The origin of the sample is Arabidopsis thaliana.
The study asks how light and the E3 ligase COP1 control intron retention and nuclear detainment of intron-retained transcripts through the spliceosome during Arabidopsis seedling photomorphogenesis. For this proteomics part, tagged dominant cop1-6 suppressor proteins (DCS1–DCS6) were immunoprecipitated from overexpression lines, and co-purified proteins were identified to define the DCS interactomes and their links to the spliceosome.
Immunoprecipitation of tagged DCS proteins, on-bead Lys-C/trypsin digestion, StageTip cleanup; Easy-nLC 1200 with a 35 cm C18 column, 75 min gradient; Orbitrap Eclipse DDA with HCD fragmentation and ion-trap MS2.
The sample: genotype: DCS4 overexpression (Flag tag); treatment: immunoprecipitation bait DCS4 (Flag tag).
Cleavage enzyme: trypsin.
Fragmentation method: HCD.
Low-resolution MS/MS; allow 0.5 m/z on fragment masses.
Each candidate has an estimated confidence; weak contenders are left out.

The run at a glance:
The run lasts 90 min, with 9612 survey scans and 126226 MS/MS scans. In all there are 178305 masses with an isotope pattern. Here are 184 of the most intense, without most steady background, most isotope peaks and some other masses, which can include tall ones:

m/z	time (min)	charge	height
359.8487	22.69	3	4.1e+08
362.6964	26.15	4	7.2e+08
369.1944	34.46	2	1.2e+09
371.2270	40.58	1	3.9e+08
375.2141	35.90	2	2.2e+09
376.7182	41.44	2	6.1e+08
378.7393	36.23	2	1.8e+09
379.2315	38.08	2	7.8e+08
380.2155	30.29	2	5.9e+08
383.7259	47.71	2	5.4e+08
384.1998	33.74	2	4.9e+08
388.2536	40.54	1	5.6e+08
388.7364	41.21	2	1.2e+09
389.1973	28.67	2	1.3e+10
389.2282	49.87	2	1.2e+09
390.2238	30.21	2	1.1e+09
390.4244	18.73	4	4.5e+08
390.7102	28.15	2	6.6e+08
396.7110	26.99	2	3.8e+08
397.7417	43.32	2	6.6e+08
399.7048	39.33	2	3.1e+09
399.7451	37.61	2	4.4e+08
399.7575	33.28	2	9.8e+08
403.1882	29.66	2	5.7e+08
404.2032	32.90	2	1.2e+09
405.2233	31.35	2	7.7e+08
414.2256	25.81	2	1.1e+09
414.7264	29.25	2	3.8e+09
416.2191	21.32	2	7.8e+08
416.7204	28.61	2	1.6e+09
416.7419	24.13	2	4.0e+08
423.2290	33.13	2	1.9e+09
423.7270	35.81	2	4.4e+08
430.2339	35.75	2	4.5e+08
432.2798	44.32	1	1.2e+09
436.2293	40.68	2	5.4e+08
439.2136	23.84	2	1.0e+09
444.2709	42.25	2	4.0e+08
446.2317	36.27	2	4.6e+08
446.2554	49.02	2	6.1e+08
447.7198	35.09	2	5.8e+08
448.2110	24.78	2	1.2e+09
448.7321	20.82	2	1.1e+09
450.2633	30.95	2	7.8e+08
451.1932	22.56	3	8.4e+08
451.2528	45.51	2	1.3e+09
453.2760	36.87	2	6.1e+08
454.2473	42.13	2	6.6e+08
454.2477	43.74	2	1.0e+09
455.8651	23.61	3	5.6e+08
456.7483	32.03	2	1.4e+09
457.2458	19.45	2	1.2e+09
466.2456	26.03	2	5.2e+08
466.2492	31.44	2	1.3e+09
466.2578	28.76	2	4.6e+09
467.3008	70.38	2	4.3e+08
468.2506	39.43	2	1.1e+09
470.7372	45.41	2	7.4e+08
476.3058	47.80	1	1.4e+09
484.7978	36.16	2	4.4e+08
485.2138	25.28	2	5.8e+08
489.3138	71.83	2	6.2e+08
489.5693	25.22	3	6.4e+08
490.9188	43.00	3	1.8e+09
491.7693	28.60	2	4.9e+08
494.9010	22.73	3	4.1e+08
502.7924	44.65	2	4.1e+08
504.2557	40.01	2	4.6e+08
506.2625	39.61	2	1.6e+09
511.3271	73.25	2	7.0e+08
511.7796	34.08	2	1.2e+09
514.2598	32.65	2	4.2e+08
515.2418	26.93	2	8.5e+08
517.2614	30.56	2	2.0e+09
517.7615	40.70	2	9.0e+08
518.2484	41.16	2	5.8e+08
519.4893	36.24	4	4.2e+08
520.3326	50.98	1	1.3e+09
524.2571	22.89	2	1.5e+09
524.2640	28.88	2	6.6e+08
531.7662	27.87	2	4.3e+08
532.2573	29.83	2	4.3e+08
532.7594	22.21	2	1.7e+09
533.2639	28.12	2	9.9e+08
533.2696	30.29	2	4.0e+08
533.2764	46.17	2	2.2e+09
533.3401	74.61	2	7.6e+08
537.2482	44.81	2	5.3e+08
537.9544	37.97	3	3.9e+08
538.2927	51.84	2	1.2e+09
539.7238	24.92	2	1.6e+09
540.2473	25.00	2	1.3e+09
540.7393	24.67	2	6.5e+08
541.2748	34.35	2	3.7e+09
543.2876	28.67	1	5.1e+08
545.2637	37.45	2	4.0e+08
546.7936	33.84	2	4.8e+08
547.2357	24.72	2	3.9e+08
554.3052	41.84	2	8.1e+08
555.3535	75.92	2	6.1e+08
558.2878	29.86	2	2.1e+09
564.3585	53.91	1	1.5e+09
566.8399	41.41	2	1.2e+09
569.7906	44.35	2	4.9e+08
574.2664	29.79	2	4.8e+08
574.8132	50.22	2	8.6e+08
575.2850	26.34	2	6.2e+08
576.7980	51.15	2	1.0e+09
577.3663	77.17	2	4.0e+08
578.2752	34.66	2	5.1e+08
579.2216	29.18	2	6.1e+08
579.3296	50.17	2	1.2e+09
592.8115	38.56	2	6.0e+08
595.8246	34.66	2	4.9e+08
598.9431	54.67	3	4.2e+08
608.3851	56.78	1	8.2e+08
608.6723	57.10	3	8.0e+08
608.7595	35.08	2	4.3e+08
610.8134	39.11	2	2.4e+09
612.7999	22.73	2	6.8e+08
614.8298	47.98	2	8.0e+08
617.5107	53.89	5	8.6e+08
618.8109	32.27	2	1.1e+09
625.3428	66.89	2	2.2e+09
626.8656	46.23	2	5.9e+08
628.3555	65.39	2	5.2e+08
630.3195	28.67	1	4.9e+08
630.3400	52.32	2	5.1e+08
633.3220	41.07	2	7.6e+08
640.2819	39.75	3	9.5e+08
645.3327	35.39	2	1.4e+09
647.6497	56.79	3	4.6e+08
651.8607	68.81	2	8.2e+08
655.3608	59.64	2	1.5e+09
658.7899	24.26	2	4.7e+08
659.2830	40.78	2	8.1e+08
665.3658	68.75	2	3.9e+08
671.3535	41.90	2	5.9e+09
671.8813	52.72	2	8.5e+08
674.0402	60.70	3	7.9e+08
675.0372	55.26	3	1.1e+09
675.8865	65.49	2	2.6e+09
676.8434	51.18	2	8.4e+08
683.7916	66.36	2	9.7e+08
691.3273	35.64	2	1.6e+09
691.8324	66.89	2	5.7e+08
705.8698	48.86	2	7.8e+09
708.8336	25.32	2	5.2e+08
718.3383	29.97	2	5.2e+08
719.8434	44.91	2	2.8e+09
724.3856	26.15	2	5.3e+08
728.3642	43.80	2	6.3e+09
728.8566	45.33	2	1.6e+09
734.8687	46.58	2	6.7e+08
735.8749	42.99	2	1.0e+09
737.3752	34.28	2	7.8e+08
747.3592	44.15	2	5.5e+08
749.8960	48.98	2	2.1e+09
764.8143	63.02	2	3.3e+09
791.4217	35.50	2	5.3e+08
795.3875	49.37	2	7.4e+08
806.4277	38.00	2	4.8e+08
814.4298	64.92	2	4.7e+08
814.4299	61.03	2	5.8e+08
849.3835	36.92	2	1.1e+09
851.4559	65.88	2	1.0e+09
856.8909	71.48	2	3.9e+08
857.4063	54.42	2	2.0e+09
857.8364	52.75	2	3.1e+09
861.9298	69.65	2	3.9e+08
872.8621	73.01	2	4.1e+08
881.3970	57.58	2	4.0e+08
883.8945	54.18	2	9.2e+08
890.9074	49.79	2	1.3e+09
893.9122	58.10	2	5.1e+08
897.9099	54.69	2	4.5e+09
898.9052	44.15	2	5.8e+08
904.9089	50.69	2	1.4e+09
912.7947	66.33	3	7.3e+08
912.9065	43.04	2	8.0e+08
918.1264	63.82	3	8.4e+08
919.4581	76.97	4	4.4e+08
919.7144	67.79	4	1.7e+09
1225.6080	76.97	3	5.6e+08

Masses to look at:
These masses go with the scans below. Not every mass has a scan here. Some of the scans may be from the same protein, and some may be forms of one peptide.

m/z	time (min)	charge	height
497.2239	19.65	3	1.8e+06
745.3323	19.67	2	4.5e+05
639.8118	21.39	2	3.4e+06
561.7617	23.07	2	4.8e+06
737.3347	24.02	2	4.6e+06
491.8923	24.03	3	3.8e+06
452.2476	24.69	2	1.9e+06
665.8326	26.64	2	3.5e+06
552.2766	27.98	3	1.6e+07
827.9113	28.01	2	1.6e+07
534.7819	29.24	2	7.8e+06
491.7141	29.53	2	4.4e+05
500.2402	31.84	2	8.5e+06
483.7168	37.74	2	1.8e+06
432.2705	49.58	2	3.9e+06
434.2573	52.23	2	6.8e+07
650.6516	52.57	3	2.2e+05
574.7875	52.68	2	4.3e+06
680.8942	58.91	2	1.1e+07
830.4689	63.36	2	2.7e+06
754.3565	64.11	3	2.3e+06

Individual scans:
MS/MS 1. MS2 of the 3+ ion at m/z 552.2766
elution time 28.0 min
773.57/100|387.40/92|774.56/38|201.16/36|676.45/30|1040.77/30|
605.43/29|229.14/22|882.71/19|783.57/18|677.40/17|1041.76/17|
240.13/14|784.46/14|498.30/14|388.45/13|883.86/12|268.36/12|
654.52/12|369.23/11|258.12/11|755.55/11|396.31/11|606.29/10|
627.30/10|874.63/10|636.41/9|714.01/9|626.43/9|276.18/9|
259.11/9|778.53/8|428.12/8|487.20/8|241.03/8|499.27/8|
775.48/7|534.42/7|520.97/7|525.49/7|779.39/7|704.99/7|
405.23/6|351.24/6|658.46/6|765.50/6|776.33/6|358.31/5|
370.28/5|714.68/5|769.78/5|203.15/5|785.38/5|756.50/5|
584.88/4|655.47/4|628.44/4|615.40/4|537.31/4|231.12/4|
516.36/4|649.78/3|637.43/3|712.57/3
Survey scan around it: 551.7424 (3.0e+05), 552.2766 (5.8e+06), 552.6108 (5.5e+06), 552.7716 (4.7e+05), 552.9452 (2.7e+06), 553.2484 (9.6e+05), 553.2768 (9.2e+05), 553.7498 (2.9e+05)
Likeliest peptide: VEEEKPAVPAAEEEK
Estimated probability: 99%
Fragment matches: 276.18: y2, 405.23: y3, 534.42: y4, 605.43: y5, 676.45: y6, 773.57: y7, 387.40: y7(2+), 1040.77: y10, 520.97: y10(2+), 714.01: y13(2+), 778.53: y14(2+), 229.14: b2, 358.31: b3, 615.40: b5, 712.57: b6, 783.57: b7, 882.71: b8, 516.36: y4-H2O, 658.46: y6-H2O, 704.99: y13-H2O(2+), 765.50: b7-H2O, 201.16: a2, 606.29: y5 iso1, 677.40: y6 iso1, 774.56: y7 iso1, 883.86: b8 iso1, 1041.76: y10 iso1

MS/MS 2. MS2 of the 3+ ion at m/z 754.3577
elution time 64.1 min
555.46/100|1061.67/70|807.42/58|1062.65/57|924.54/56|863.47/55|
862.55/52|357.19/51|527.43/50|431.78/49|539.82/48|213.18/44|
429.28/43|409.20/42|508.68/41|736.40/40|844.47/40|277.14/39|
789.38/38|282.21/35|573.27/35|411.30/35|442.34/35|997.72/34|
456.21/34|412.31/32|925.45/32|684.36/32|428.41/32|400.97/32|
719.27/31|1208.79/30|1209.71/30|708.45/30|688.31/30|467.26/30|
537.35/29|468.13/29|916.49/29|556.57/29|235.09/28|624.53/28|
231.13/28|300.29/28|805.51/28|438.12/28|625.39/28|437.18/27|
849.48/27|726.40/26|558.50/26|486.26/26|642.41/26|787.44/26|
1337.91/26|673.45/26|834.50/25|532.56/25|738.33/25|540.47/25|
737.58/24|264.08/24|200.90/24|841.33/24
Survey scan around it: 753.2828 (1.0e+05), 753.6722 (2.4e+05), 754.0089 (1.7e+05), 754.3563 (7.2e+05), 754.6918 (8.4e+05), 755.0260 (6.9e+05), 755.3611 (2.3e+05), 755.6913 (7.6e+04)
Likeliest peptide: VLGADVSYGAQFEPTTEGSYAV
Estimated probability: 99%
Fragment matches: 625.39: y6, 726.40: y7, 924.54: y9, 213.18: b2, 456.21: b5, 555.46: b6, 642.41: b7, 805.51: b8, 862.55: b9, 1061.67: b11, 1208.79: b12, 708.45: y7-H2O, 537.35: b6-H2O, 787.44: b8-H2O, 844.47: b9-H2O, 834.50: a9, 556.57: b6 iso1, 925.45: y9 iso1, 1062.65: b11 iso1

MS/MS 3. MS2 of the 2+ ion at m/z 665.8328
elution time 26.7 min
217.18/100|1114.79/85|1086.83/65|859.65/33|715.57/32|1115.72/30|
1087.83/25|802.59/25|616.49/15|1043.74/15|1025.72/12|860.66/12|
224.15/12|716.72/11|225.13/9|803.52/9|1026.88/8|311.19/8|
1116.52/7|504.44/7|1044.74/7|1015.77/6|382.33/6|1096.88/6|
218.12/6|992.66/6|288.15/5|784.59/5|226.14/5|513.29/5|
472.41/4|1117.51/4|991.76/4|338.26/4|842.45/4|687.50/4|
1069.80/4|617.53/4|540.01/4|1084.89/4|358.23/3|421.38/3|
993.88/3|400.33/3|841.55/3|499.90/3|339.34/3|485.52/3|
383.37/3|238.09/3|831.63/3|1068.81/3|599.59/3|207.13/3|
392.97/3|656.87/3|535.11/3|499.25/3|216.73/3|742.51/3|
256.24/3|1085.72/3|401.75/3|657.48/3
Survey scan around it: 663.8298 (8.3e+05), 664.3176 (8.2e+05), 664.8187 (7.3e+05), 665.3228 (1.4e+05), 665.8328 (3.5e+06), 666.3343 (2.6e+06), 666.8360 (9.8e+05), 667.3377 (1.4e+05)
Likeliest peptide: RQTTEVSGPSAPT
Estimated probability: 99%
Fragment matches: 217.18: y2, 472.41: y5, 715.57: y8, 802.59: b7, 859.65: b8, 1043.74: b10, 1114.79: b11, 784.59: b7-H2O, 841.55: b8-H2O, 1025.72: b10-H2O, 831.63: a8, 616.49: b5 or y7, 716.72: y8 iso1, 803.52: b7 iso1, 860.66: b8 iso1, 1026.88: b10-H2O iso1, 1044.74: b10 iso1, 1115.72: b11 iso1

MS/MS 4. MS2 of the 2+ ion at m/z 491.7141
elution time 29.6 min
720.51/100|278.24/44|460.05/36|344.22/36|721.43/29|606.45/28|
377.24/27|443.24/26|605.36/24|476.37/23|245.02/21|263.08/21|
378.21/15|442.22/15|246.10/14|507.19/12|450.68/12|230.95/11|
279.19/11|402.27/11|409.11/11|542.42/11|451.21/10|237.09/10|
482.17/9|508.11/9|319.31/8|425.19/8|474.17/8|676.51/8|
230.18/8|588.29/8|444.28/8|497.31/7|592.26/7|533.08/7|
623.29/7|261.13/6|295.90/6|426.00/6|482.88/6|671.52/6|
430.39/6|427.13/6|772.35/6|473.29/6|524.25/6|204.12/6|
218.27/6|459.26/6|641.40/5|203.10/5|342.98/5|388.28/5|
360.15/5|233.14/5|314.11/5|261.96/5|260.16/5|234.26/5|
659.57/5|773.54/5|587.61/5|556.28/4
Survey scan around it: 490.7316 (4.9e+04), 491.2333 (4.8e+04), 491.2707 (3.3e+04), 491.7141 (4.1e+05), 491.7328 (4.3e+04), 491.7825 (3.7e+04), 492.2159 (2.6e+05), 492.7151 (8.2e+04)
Likeliest peptide: DM[Oxidation]DEVVMK
Estimated probability: 99%
Fragment matches: 278.24: y2, 377.24: y3, 476.37: y4, 605.36: y5, 720.51: y6, 263.08: b2, 378.21: b3, 507.19: b4, 360.15: b3-H2O, 721.43: y6 iso1

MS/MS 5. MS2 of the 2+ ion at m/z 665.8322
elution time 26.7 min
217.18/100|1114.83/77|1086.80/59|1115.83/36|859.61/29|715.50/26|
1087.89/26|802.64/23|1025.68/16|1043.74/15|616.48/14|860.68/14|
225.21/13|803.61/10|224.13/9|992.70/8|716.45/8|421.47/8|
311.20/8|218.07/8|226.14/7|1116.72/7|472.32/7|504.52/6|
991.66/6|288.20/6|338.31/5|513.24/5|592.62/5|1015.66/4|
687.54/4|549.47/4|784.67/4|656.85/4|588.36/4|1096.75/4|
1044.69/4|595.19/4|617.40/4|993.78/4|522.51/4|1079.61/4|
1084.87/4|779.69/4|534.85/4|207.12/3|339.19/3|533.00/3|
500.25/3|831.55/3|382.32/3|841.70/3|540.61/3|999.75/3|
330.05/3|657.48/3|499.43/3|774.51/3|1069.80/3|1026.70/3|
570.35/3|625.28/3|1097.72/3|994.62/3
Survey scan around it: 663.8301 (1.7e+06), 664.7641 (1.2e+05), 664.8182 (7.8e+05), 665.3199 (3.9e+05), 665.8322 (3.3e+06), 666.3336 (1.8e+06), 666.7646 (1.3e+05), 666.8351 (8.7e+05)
The same precursor as scan 3 and at about the same time. Shared peaks include scan 3's b7, b8, b10, b11, y2 and y5.
Likeliest peptide: RQTTEVSGPSAPT
Estimated probability: 98%
Fragment matches: 217.18: y2, 288.20: y3, 472.32: y5, 802.64: b7, 859.61: b8, 1043.74: b10, 1114.83: b11, 421.47: b8-H2O(2+), 1025.68: b10-H2O, 1096.75: b11-H2O, 687.54: a6, 1015.66: a10, 616.48: b5 or y7, 715.50: y8 or b6, 803.61: b7 iso1, 860.68: b8 iso1, 1044.69: b10 iso1, 1115.83: b11 iso1

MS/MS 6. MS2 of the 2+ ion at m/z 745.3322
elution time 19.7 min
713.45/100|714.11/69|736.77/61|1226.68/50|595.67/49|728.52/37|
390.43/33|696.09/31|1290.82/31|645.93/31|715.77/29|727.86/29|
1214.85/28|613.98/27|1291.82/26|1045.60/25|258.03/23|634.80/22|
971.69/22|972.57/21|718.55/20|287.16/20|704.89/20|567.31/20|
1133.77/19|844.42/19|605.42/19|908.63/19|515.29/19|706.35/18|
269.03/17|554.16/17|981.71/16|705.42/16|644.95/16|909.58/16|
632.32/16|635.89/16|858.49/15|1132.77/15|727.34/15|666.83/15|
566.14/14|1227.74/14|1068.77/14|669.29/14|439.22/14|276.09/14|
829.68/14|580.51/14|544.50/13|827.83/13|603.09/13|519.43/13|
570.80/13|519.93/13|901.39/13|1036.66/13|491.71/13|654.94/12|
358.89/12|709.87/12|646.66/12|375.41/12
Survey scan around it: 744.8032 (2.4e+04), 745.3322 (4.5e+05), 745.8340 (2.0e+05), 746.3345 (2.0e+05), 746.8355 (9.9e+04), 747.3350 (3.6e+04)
Likeliest peptide: AQSASHM[Oxidation]ELENEK
Estimated probability: 99%
Fragment matches: 390.43: y3, 519.43: y4, 632.32: y5, 908.63: y7, 1045.60: y8, 1132.77: y9, 1290.82: y11, 645.93: y11(2+), 287.16: b3, 858.49: b8, 971.69: b9, 1214.85: b11, 736.77: precursor-H2O(2+), 1291.82: y11 iso1

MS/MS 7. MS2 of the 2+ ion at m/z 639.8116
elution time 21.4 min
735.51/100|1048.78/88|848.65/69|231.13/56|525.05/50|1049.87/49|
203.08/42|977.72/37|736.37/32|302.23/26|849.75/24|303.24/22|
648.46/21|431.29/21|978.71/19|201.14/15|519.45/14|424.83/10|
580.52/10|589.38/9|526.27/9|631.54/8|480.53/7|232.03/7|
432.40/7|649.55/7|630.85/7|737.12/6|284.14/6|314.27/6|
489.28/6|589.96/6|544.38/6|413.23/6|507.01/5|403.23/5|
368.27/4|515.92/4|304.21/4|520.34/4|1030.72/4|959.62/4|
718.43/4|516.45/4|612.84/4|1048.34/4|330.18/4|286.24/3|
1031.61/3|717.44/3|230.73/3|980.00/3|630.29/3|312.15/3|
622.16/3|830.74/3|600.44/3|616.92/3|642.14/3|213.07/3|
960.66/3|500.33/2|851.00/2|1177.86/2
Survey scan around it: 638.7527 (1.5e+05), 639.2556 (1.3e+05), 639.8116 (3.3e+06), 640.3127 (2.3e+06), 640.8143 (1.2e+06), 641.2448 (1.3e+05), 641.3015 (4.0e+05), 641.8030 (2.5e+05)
Likeliest peptide: TEAELSESEKR
Estimated probability: 99%
Fragment matches: 519.45: y4, 648.46: y5, 735.51: y6, 848.65: y7, 424.83: y7(2+), 977.72: y8, 1048.78: y9, 525.05: y9(2+), 1177.86: y10, 589.38: y10(2+), 231.13: b2, 302.23: b3, 431.29: b4, 544.38: b5, 286.24: y2-NH3, 717.44: y6-H2O, 718.43: y6-NH3, 959.62: y8-H2O, 1030.72: y9-H2O, 580.52: y10-H2O(2+), 213.07: b2-H2O, 284.14: b3-H2O, 413.23: b4-H2O, 203.08: a2, 403.23: a4, 520.34: y4 iso1, 649.55: y5 iso1, 736.37: y6 iso1, 849.75: y7 iso1, 978.71: y8 iso1, 1049.87: y9 iso1

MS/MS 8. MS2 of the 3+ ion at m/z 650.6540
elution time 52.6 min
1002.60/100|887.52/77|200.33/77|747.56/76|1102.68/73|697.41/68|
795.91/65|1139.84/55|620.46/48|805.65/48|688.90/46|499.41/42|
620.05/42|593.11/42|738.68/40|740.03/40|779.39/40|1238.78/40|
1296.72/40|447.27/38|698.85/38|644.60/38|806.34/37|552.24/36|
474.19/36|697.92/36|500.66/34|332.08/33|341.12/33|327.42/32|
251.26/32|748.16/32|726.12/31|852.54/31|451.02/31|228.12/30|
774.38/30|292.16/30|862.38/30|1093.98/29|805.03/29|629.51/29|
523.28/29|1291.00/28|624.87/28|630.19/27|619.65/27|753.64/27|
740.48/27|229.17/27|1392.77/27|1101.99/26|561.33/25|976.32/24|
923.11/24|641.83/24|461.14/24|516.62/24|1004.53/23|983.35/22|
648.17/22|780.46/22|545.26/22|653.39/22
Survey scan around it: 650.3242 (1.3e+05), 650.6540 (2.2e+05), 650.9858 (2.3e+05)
Likeliest peptide: no peptide assigned

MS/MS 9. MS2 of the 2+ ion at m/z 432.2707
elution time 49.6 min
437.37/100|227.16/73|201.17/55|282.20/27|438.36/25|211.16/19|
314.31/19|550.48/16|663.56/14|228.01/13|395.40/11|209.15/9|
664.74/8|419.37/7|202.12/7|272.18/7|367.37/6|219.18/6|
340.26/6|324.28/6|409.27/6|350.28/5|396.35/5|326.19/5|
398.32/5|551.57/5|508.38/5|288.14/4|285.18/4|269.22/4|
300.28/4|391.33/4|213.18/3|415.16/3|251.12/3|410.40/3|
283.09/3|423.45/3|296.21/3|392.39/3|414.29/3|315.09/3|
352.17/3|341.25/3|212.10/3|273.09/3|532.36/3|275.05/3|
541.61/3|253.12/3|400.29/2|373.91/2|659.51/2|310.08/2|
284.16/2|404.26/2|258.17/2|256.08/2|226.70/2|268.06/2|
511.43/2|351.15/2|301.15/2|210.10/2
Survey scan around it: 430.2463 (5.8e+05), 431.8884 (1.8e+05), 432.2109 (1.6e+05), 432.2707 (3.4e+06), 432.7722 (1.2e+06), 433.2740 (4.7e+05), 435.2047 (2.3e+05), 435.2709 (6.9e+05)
Likeliest peptide: TVLIPIAH
Estimated probability: 99%
Fragment matches: 227.16: y2, 340.26: y3, 437.37: y4, 550.48: y5, 663.56: y6, 201.17: b2, 314.31: b3, 209.15: y2-H2O, 438.36: y4 iso1, 551.57: y5 iso1

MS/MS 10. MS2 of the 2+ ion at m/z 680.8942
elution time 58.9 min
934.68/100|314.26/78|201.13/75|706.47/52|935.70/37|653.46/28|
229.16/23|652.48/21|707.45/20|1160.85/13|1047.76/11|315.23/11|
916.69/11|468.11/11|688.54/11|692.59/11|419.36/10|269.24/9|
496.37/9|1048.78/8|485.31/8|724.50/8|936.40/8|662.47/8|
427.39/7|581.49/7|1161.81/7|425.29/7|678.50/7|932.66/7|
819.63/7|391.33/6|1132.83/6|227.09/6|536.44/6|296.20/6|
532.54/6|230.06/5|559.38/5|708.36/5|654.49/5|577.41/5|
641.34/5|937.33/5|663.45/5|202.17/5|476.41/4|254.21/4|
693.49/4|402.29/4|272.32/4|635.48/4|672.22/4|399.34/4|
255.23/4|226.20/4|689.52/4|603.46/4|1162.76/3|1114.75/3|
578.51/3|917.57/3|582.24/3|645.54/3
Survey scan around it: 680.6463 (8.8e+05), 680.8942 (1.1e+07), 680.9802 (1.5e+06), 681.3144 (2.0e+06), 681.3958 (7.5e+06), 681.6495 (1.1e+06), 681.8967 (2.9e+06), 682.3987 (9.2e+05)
Against scan 9, the neutral mass is about 497.25 Da heavier. The peaks in common include that scan's b2 and b3. Shifted by that mass: that scan's y2 to 724.50 (y7 here), y4 to 934.68 (y9 here), y5 to 1047.76 (y10 here), y6 to 1160.85 (y11 here).
Likeliest peptide: TVLIPIAHGTEPL
Estimated probability: 99%
Fragment matches: 229.16: y2, 653.46: y6, 724.50: y7, 419.36: y8(2+), 934.68: y9, 468.11: y9(2+), 1047.76: y10, 1160.85: y11, 201.13: b2, 314.26: b3, 427.39: b4, 1132.83: b11, 635.48: y6-H2O, 819.63: y8-H2O, 916.69: y9-H2O, 296.20: b3-H2O, 1114.75: b11-H2O, 399.34: a4, 496.37: a5, 654.49: y6 iso1, 917.57: y9-H2O iso1, 935.70: y9 iso1, 1048.78: y10 iso1, 1161.81: y11 iso1

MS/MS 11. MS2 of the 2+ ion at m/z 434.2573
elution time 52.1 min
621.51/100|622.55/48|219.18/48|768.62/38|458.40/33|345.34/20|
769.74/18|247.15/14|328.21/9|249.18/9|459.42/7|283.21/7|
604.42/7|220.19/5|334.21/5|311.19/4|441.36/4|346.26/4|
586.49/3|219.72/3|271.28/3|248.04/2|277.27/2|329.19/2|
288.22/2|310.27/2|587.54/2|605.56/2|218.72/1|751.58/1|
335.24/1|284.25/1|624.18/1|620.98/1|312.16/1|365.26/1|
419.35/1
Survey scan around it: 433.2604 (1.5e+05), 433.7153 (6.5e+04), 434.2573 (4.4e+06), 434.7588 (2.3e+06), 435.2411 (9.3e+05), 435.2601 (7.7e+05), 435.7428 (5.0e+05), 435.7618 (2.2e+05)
Likeliest peptide: VFYLGLR
Estimated probability: 85%
Other candidates: VFVFSIR - 15%
Fragment matches, taking the likeliest candidate: 345.34: y3, 458.40: y4, 621.51: y5, 311.19: y5(2+), 768.62: y6, 247.15: b2, 271.28: y2-NH3, 328.21: y3-NH3, 441.36: y4-NH3, 604.42: y5-NH3, 219.18: a2, 459.42: y4 iso1, 605.56: y5-NH3 iso1, 622.55: y5 iso1, 769.74: y6 iso1

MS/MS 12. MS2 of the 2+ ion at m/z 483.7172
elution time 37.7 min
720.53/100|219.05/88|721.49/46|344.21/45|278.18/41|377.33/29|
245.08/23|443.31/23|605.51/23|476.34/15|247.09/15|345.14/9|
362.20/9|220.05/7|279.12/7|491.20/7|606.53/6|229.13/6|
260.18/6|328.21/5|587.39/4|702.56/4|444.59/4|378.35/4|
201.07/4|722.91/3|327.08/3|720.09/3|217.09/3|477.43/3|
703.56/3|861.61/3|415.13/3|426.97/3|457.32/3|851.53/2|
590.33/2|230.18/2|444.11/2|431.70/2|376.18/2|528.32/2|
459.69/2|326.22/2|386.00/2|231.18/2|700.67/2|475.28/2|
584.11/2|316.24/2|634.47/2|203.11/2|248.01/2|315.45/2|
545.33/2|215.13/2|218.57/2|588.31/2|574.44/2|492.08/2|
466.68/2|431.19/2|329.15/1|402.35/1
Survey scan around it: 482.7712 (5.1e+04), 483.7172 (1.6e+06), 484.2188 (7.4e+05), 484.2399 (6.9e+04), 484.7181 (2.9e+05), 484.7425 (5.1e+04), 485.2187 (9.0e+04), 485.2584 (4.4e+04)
Compared with scan 4, this peptide measures about 15.99 Da lighter. Recurring here: scan 4's y2, y3, y4, y5 and y6. Moved by the same mass: that scan's b2 to 247.09, b3 to 362.20, b4 to 491.20.
Likeliest peptide: DMDEVVMK
Estimated probability: 99%
Fragment matches: 278.18: y2, 377.33: y3, 476.34: y4, 605.51: y5, 720.53: y6, 851.53: y7, 247.09: b2, 362.20: b3, 491.20: b4, 590.33: b5, 260.18: y2-H2O, 587.39: y5-H2O, 229.13: b2-H2O, 344.21: b3-H2O, 219.05: a2, 378.35: y3 iso1, 477.43: y4 iso1, 492.08: b4 iso1, 606.53: y5 iso1, 721.49: y6 iso1

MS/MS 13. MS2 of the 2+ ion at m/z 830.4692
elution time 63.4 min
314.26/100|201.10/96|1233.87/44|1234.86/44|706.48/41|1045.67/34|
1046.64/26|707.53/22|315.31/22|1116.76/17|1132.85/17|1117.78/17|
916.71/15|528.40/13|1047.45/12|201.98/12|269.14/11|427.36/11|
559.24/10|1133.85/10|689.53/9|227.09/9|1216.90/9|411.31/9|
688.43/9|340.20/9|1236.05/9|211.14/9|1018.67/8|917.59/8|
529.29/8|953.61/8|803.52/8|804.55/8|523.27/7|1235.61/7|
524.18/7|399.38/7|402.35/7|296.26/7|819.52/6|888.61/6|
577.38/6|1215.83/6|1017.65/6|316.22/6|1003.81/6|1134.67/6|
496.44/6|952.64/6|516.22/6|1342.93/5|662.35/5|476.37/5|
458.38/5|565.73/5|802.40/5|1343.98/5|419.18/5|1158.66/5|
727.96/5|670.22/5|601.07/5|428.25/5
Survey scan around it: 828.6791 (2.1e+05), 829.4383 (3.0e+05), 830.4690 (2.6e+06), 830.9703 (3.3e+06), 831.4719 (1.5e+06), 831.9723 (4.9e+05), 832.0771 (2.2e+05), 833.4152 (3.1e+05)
Compared with scan 10, this peptide measures about 299.15 Da heavier. The peaks in common include that scan's b2, b3, b4 and b11. Moved by the same mass: that scan's y2 to 528.40 (y5 here), y6 to 952.64 (y9 here), y9 to 1233.87 (y12 here).
Likeliest peptide: TVLIPIAHGTEPLEAV
Estimated probability: 99%
Fragment matches: 528.40: y5, 952.64: y9, 1233.87: y12, 201.10: b2, 314.26: b3, 427.36: b4, 1003.81: b10, 1132.85: b11, 1342.93: b13, 1215.83: y12-H2O, 296.26: b3-H2O, 399.38: a4, 496.44: a5, 1133.85: b11 iso1, 1343.98: b13 iso1

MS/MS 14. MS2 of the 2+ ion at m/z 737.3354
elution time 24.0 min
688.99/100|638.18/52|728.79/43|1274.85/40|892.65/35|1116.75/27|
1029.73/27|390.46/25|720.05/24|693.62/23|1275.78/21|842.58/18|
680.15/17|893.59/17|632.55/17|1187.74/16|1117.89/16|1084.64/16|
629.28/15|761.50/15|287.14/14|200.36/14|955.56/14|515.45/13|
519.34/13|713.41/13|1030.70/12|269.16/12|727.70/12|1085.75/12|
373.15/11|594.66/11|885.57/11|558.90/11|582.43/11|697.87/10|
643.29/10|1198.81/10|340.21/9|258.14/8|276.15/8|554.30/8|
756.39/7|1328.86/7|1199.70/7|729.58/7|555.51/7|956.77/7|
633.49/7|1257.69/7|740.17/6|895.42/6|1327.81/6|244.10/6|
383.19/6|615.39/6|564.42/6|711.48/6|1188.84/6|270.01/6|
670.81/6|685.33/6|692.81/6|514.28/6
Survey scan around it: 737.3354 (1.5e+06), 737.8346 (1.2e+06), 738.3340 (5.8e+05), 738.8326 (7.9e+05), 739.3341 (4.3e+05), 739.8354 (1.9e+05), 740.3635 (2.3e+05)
Against scan 6, the neutral mass is about 15.99 Da lighter. The peaks in common include scan 6's y3, y4 and y5. Moved by the same mass: that scan's b8 to 842.58, b9 to 955.56, b11 to 1198.81, y7 to 892.65, y8 to 1029.73.
Likeliest peptide: AQSASHMELENEK
Estimated probability: 99%
Fragment matches: 390.46: y3, 519.34: y4, 632.55: y5, 761.50: y6, 892.65: y7, 1029.73: y8, 515.45: y8(2+), 1116.75: y9, 558.90: y9(2+), 1187.74: y10, 594.66: y10(2+), 1274.85: y11, 638.18: y11(2+), 200.36: b2, 582.43: b6, 713.41: b7, 842.58: b8, 955.56: b9, 1084.64: b10, 1198.81: b11, 1327.81: b12, 1257.69: y11-NH3, 564.42: b6-H2O, 728.79: precursor-H2O(2+), 633.49: y5 iso1, 893.59: y7 iso1, 1030.70: y8 iso1, 1085.75: b10 iso1, 1117.89: y9 iso1, 1188.84: y10 iso1, 1199.70: b11 iso1, 1275.78: y11 iso1

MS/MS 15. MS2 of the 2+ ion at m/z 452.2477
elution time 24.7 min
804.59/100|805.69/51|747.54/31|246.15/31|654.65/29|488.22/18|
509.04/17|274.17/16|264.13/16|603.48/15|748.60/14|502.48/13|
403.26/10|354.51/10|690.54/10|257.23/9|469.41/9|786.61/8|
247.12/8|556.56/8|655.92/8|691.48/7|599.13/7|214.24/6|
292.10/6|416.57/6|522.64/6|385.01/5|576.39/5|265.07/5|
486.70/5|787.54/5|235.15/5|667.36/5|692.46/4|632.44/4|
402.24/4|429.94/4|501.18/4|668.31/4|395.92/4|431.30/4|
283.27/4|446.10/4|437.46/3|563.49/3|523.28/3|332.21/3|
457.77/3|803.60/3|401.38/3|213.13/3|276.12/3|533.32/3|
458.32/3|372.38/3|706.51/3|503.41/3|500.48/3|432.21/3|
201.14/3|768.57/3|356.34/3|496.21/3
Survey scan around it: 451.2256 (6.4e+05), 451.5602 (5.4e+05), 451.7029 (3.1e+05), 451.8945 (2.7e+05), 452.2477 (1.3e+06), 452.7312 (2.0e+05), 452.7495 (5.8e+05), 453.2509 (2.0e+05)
Likeliest peptide: VGGSTVEVR
Estimated probability: 99%
Fragment matches: 274.17: y2, 403.26: y3, 502.48: y4, 603.48: y5, 690.54: y6, 747.54: y7, 804.59: y8, 214.24: b3, 402.24: b5, 257.23: y2-NH3, 786.61: y8-H2O, 283.27: b4-H2O, 503.41: y4 iso1, 748.60: y7 iso1, 805.69: y8 iso1

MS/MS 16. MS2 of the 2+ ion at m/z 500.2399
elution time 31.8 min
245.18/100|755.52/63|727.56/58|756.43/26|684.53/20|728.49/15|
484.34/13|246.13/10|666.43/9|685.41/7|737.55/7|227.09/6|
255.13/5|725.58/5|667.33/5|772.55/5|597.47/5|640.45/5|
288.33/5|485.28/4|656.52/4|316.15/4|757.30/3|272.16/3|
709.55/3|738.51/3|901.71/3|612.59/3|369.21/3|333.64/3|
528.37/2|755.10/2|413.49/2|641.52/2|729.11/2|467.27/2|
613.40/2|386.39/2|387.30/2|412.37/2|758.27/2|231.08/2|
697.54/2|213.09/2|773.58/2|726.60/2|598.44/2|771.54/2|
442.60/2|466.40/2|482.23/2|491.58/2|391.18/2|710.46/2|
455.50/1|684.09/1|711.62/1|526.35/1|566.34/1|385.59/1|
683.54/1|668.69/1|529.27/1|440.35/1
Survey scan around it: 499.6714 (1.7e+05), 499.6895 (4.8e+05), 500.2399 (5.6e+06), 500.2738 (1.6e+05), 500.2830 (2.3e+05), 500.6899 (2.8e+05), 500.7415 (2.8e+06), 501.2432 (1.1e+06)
Likeliest peptide: DRPDLSAPE
Estimated probability: 99%
Fragment matches: 245.18: y2, 316.15: y3, 272.16: b2, 369.21: b3, 484.34: b4, 597.47: b5, 684.53: b6, 755.52: b7, 255.13: b2-NH3, 467.27: b4-NH3, 666.43: b6-H2O, 737.55: b7-H2O, 656.52: a6, 485.28: b4 iso1, 598.44: b5 iso1, 685.41: b6 iso1, 756.43: b7 iso1

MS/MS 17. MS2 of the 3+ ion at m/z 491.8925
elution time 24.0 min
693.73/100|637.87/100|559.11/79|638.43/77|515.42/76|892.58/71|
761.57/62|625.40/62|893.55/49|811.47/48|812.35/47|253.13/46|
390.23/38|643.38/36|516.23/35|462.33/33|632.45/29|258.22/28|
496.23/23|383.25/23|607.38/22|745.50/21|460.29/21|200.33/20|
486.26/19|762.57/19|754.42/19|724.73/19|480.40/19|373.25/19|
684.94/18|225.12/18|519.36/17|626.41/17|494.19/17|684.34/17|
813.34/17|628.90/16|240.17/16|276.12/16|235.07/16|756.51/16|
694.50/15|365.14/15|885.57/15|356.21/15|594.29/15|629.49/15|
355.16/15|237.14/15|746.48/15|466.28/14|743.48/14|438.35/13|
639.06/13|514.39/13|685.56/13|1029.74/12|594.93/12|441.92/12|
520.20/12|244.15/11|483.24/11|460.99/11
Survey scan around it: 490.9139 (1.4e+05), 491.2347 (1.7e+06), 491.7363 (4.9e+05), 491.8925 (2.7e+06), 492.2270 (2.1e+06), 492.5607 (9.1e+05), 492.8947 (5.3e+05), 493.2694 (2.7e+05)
The same neutral mass as scan 14, at another charge and at about the same time. Recurring here: that scan's y5, y6, y7, y8, y8(2+), y9(2+), y10(2+) and y11(2+).
Likeliest peptide: AQSASHMELENEK
Estimated probability: 99%
Fragment matches: 276.12: y2, 390.23: y3, 519.36: y4, 632.45: y5, 761.57: y6, 892.58: y7, 1029.74: y8, 515.42: y8(2+), 559.11: y9(2+), 594.29: y10(2+), 637.87: y11(2+), 200.33: b2, 258.22: y2-H2O, 486.26: precursor-H2O(3+), 762.57: y6 iso1, 893.55: y7 iso1

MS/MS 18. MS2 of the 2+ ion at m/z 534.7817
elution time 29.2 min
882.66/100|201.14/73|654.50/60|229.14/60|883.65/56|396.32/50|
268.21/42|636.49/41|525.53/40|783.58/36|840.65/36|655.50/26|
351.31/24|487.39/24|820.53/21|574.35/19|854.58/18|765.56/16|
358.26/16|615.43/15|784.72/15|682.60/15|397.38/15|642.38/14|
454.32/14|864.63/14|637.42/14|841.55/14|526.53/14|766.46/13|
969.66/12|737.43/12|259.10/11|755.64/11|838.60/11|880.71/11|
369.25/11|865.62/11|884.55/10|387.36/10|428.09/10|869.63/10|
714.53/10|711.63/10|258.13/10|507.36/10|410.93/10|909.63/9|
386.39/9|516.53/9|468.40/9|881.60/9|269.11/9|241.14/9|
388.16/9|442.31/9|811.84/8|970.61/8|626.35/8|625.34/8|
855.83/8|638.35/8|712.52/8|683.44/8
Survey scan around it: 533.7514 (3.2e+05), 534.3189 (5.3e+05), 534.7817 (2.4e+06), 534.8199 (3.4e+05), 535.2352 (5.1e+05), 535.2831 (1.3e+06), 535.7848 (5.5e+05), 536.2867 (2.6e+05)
Compared with scan 1, this peptide measures about 586.26 Da lighter. The peaks in common include scan 1's b2, b3, b5, b7 and b8. Moved by the same mass: scan 1's y10 to 454.32 (y5 here).
Likeliest peptide: VEEEKPAVPA
Estimated probability: 99%
Fragment matches: 454.32: y5, 711.63: y7, 840.65: y8, 969.66: y9, 229.14: b2, 358.26: b3, 487.39: b4, 615.43: b5, 783.58: b7, 882.66: b8, 268.21: y3-H2O, 765.56: b7-H2O, 864.63: b8-H2O, 201.14: a2, 525.53: precursor-H2O(2+), 784.72: b7 iso1, 841.55: y8 iso1, 883.65: b8 iso1, 970.61: y9 iso1

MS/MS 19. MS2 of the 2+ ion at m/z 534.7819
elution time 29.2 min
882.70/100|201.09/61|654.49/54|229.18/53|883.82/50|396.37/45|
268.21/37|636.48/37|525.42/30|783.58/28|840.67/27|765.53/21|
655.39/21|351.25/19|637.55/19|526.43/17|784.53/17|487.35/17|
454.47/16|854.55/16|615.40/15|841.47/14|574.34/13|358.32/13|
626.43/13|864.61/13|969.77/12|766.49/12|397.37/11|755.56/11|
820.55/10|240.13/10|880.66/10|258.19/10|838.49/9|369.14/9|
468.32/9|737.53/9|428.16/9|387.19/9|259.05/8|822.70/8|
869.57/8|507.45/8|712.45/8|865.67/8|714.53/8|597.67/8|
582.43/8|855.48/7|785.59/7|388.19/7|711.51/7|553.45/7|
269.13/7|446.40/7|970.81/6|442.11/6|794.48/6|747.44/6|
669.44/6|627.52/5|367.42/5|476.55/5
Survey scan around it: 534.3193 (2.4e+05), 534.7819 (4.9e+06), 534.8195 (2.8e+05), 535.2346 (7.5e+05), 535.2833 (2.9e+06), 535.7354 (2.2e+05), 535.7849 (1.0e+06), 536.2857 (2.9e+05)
The same precursor as scan 18 and at about the same time. Shared peaks include that scan's b4, b5, b7, b8, y5, y7, y8 and y9.
Likeliest peptide: VEEEKPAVPA
Estimated probability: 99%
Fragment matches: 454.47: y5, 582.43: y6, 711.51: y7, 840.67: y8, 969.77: y9, 229.18: b2, 358.32: b3, 487.35: b4, 615.40: b5, 712.45: b6, 783.58: b7, 882.70: b8, 268.21: y3-H2O, 765.53: b7-H2O, 864.61: b8-H2O, 201.09: a2, 784.53: b7 iso1, 883.82: b8 iso1, 970.81: y9 iso1

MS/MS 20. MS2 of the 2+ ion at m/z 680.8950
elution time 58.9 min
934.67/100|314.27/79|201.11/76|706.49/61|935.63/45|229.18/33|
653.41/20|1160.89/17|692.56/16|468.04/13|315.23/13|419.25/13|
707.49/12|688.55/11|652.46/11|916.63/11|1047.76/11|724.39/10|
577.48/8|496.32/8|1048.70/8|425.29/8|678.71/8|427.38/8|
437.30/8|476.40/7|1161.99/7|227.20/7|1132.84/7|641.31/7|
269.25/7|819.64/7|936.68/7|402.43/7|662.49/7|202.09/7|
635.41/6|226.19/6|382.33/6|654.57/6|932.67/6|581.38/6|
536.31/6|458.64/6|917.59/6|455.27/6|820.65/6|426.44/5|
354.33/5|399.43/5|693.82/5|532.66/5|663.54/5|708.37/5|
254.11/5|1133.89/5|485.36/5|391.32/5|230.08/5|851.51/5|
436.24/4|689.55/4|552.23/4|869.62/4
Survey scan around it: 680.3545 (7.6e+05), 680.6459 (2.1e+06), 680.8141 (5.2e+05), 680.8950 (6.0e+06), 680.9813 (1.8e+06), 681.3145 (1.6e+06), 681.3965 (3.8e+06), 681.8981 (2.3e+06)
The same precursor as scan 10 and at about the same time. Recurring here: that scan's y2, y6, y7, y8(2+), y9, y9(2+), y10 and y11.
Likeliest peptide: TVLIPIAHGTEPL
Estimated probability: 99%
Fragment matches: 229.18: y2, 653.41: y6, 724.39: y7, 419.25: y8(2+), 934.67: y9, 468.04: y9(2+), 1047.76: y10, 1160.89: y11, 201.11: b2, 314.27: b3, 427.38: b4, 1132.84: b11, 635.41: y6-H2O, 819.64: y8-H2O, 916.63: y9-H2O, 399.43: a4, 496.32: a5, 654.57: y6 iso1, 917.59: y9-H2O iso1, 935.63: y9 iso1, 1048.70: y10 iso1, 1133.89: b11 iso1, 1161.99: y11 iso1

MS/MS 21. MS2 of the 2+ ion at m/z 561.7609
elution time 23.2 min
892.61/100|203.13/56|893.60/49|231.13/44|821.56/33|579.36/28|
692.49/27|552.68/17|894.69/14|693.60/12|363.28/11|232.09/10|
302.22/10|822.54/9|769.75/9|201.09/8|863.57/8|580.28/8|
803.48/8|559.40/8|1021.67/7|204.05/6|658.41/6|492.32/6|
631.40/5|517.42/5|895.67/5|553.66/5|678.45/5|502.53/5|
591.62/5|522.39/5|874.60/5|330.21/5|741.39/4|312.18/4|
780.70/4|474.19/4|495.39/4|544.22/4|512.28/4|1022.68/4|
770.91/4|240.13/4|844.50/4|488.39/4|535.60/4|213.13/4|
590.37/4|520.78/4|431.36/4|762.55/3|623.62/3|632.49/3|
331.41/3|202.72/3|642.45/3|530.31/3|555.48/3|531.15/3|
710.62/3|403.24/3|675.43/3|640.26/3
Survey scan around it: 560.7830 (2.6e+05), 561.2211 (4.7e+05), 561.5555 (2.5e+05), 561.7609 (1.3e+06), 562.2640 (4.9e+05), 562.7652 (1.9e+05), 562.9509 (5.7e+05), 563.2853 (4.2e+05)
Relative to scan 7, this peptide measures about 156.10 Da lighter. Shared peaks include that scan's b2, b3 and b4. Shifted by that mass: scan 7's y4 to 363.28 (y3 here), y5 to 492.32 (y4 here), y6 to 579.36 (y5 here), y7 to 692.49 (y6 here), y8 to 821.56 (y7 here).
Likeliest peptide: TEAELSESEK
Estimated probability: 99%
Fragment matches: 363.28: y3, 492.32: y4, 579.36: y5, 692.49: y6, 821.56: y7, 892.61: y8, 1021.67: y9, 231.13: b2, 302.22: b3, 431.36: b4, 631.40: b6, 675.43: y6-NH3, 803.48: y7-H2O, 874.60: y8-H2O, 213.13: b2-H2O, 203.13: a2, 403.24: a4, 552.68: precursor-H2O(2+), 580.28: y5 iso1, 693.60: y6 iso1, 822.54: y7 iso1, 893.60: y8 iso1, 1022.68: y9 iso1

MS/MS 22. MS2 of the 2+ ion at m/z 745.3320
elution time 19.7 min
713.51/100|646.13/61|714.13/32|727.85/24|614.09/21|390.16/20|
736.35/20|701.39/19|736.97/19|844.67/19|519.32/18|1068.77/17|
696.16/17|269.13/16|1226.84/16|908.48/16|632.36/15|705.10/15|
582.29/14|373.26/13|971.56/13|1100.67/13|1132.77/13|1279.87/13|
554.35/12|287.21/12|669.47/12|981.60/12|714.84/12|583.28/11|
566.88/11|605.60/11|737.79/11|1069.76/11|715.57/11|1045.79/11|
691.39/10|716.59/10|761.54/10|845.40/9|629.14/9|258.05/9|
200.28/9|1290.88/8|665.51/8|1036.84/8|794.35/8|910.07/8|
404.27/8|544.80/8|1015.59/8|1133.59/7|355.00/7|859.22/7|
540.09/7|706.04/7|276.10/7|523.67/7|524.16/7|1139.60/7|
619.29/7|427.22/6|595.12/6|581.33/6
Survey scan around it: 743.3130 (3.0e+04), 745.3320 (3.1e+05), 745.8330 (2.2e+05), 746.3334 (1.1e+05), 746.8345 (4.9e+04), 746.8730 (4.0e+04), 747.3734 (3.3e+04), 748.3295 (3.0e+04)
The same precursor as scan 6 and at about the same time. The peaks in common include that scan's b9, y3, y4, y5, y7, y9, y11 and y11(2+).
Likeliest peptide: AQSASHM[Oxidation]ELENEK
Estimated probability: 99%
Fragment matches: 276.10: y2, 390.16: y3, 519.32: y4, 632.36: y5, 761.54: y6, 908.48: y7, 1132.77: y9, 566.88: y9(2+), 1290.88: y11, 646.13: y11(2+), 200.28: b2, 287.21: b3, 582.29: b6, 971.56: b9, 1100.67: b10, 373.26: y3-NH3, 269.13: b3-H2O, 427.22: b5-H2O, 554.35: a6, 736.35: precursor-H2O(2+), 1133.59: y9 iso1

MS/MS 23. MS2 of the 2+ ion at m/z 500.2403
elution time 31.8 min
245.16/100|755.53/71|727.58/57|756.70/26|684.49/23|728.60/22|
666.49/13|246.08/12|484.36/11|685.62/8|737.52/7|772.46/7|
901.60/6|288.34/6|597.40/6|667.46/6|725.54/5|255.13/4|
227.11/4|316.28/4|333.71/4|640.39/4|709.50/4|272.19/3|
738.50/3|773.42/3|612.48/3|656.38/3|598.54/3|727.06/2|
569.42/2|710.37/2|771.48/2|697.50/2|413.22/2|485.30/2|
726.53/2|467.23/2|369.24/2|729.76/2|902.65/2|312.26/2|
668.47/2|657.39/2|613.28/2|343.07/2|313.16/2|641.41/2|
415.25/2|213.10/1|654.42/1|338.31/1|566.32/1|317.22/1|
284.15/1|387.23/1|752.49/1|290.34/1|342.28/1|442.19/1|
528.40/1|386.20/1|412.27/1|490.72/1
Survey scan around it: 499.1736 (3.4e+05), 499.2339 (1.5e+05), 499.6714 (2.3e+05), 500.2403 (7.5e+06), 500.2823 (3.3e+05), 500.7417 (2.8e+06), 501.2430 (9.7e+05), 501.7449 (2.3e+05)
The same precursor as scan 16 and at about the same time. Recurring here: that scan's b2, b4, b5, b6, b7, y2 and y3.
Likeliest peptide: DRPDLSAPE
Estimated probability: 99%
Fragment matches: 245.16: y2, 316.28: y3, 272.19: b2, 484.36: b4, 597.40: b5, 684.49: b6, 755.53: b7, 255.13: b2-NH3, 666.49: b6-H2O, 737.52: b7-H2O, 569.42: a5, 485.30: b4 iso1, 598.54: b5 iso1, 685.62: b6 iso1, 756.70: b7 iso1

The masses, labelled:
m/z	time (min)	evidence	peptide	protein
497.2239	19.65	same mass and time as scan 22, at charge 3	AQSASHM[Oxidation]ELENEK	TIF3A1
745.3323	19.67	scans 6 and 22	AQSASHM[Oxidation]ELENEK	TIF3A1
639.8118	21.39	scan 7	TEAELSESEKR	At1g49975 (Q8LFL5)
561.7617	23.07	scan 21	TEAELSESEK	At1g49975 (Q8LFL5)
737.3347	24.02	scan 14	AQSASHMELENEK	TIF3A1
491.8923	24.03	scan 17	AQSASHMELENEK	TIF3A1
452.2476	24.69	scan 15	VGGSTVEVR	LCD
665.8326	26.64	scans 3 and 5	RQTTEVSGPSAPT	TIF3A1
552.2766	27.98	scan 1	VEEEKPAVPAAEEEK	PATL1
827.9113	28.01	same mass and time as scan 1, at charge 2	VEEEKPAVPAAEEEK	PATL1
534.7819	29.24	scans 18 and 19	VEEEKPAVPA	PATL1
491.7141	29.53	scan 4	DM[Oxidation]DEVVMK	KPNB1
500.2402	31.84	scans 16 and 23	DRPDLSAPE	TIF3A1
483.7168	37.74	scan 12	DMDEVVMK	KPNB1
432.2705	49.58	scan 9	TVLIPIAH	DJ1A
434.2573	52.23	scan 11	VFYLGLR	LCD
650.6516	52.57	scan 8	unassigned	-
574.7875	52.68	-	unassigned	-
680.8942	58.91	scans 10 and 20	TVLIPIAHGTEPL	DJ1A
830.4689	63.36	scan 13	TVLIPIAHGTEPLEAV	DJ1A
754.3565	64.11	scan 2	VLGADVSYGAQFEPTTEGSYAV	PATL1

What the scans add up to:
- Scans 1, 2, 18 and 19: 3 peptides of Patellin-1 (PATL1, Q56WK6). These scans cover residues 153-167 and 503-524 of its 573 residues.
- Scans 3, 5, 6, 14, 16, 17, 22 and 23: 3 peptides of Eukaryotic translation initiation factor 3 subunit A (TIF3A1, Q9LD55). These scans cover residues 217-225, 336-348 and 902-914 of its 987 residues.
- Scans 7 and 21: 2 peptides of At1g49975 (At1g49975, Q8LFL5). These scans cover residues 110-120 of its 129 residues.
- Scans 9, 10, 13 and 20: 3 peptides of Protein DJ-1 homolog A (DJ1A, Q9FPF0). These scans cover residues 7-22 of its 392 residues.
- Scans 11 and 15: 2 peptides of L-cysteine desulfhydrase (LCD, Q9M1R1). These scans cover residues 158-166 and 394-400 of its 454 residues.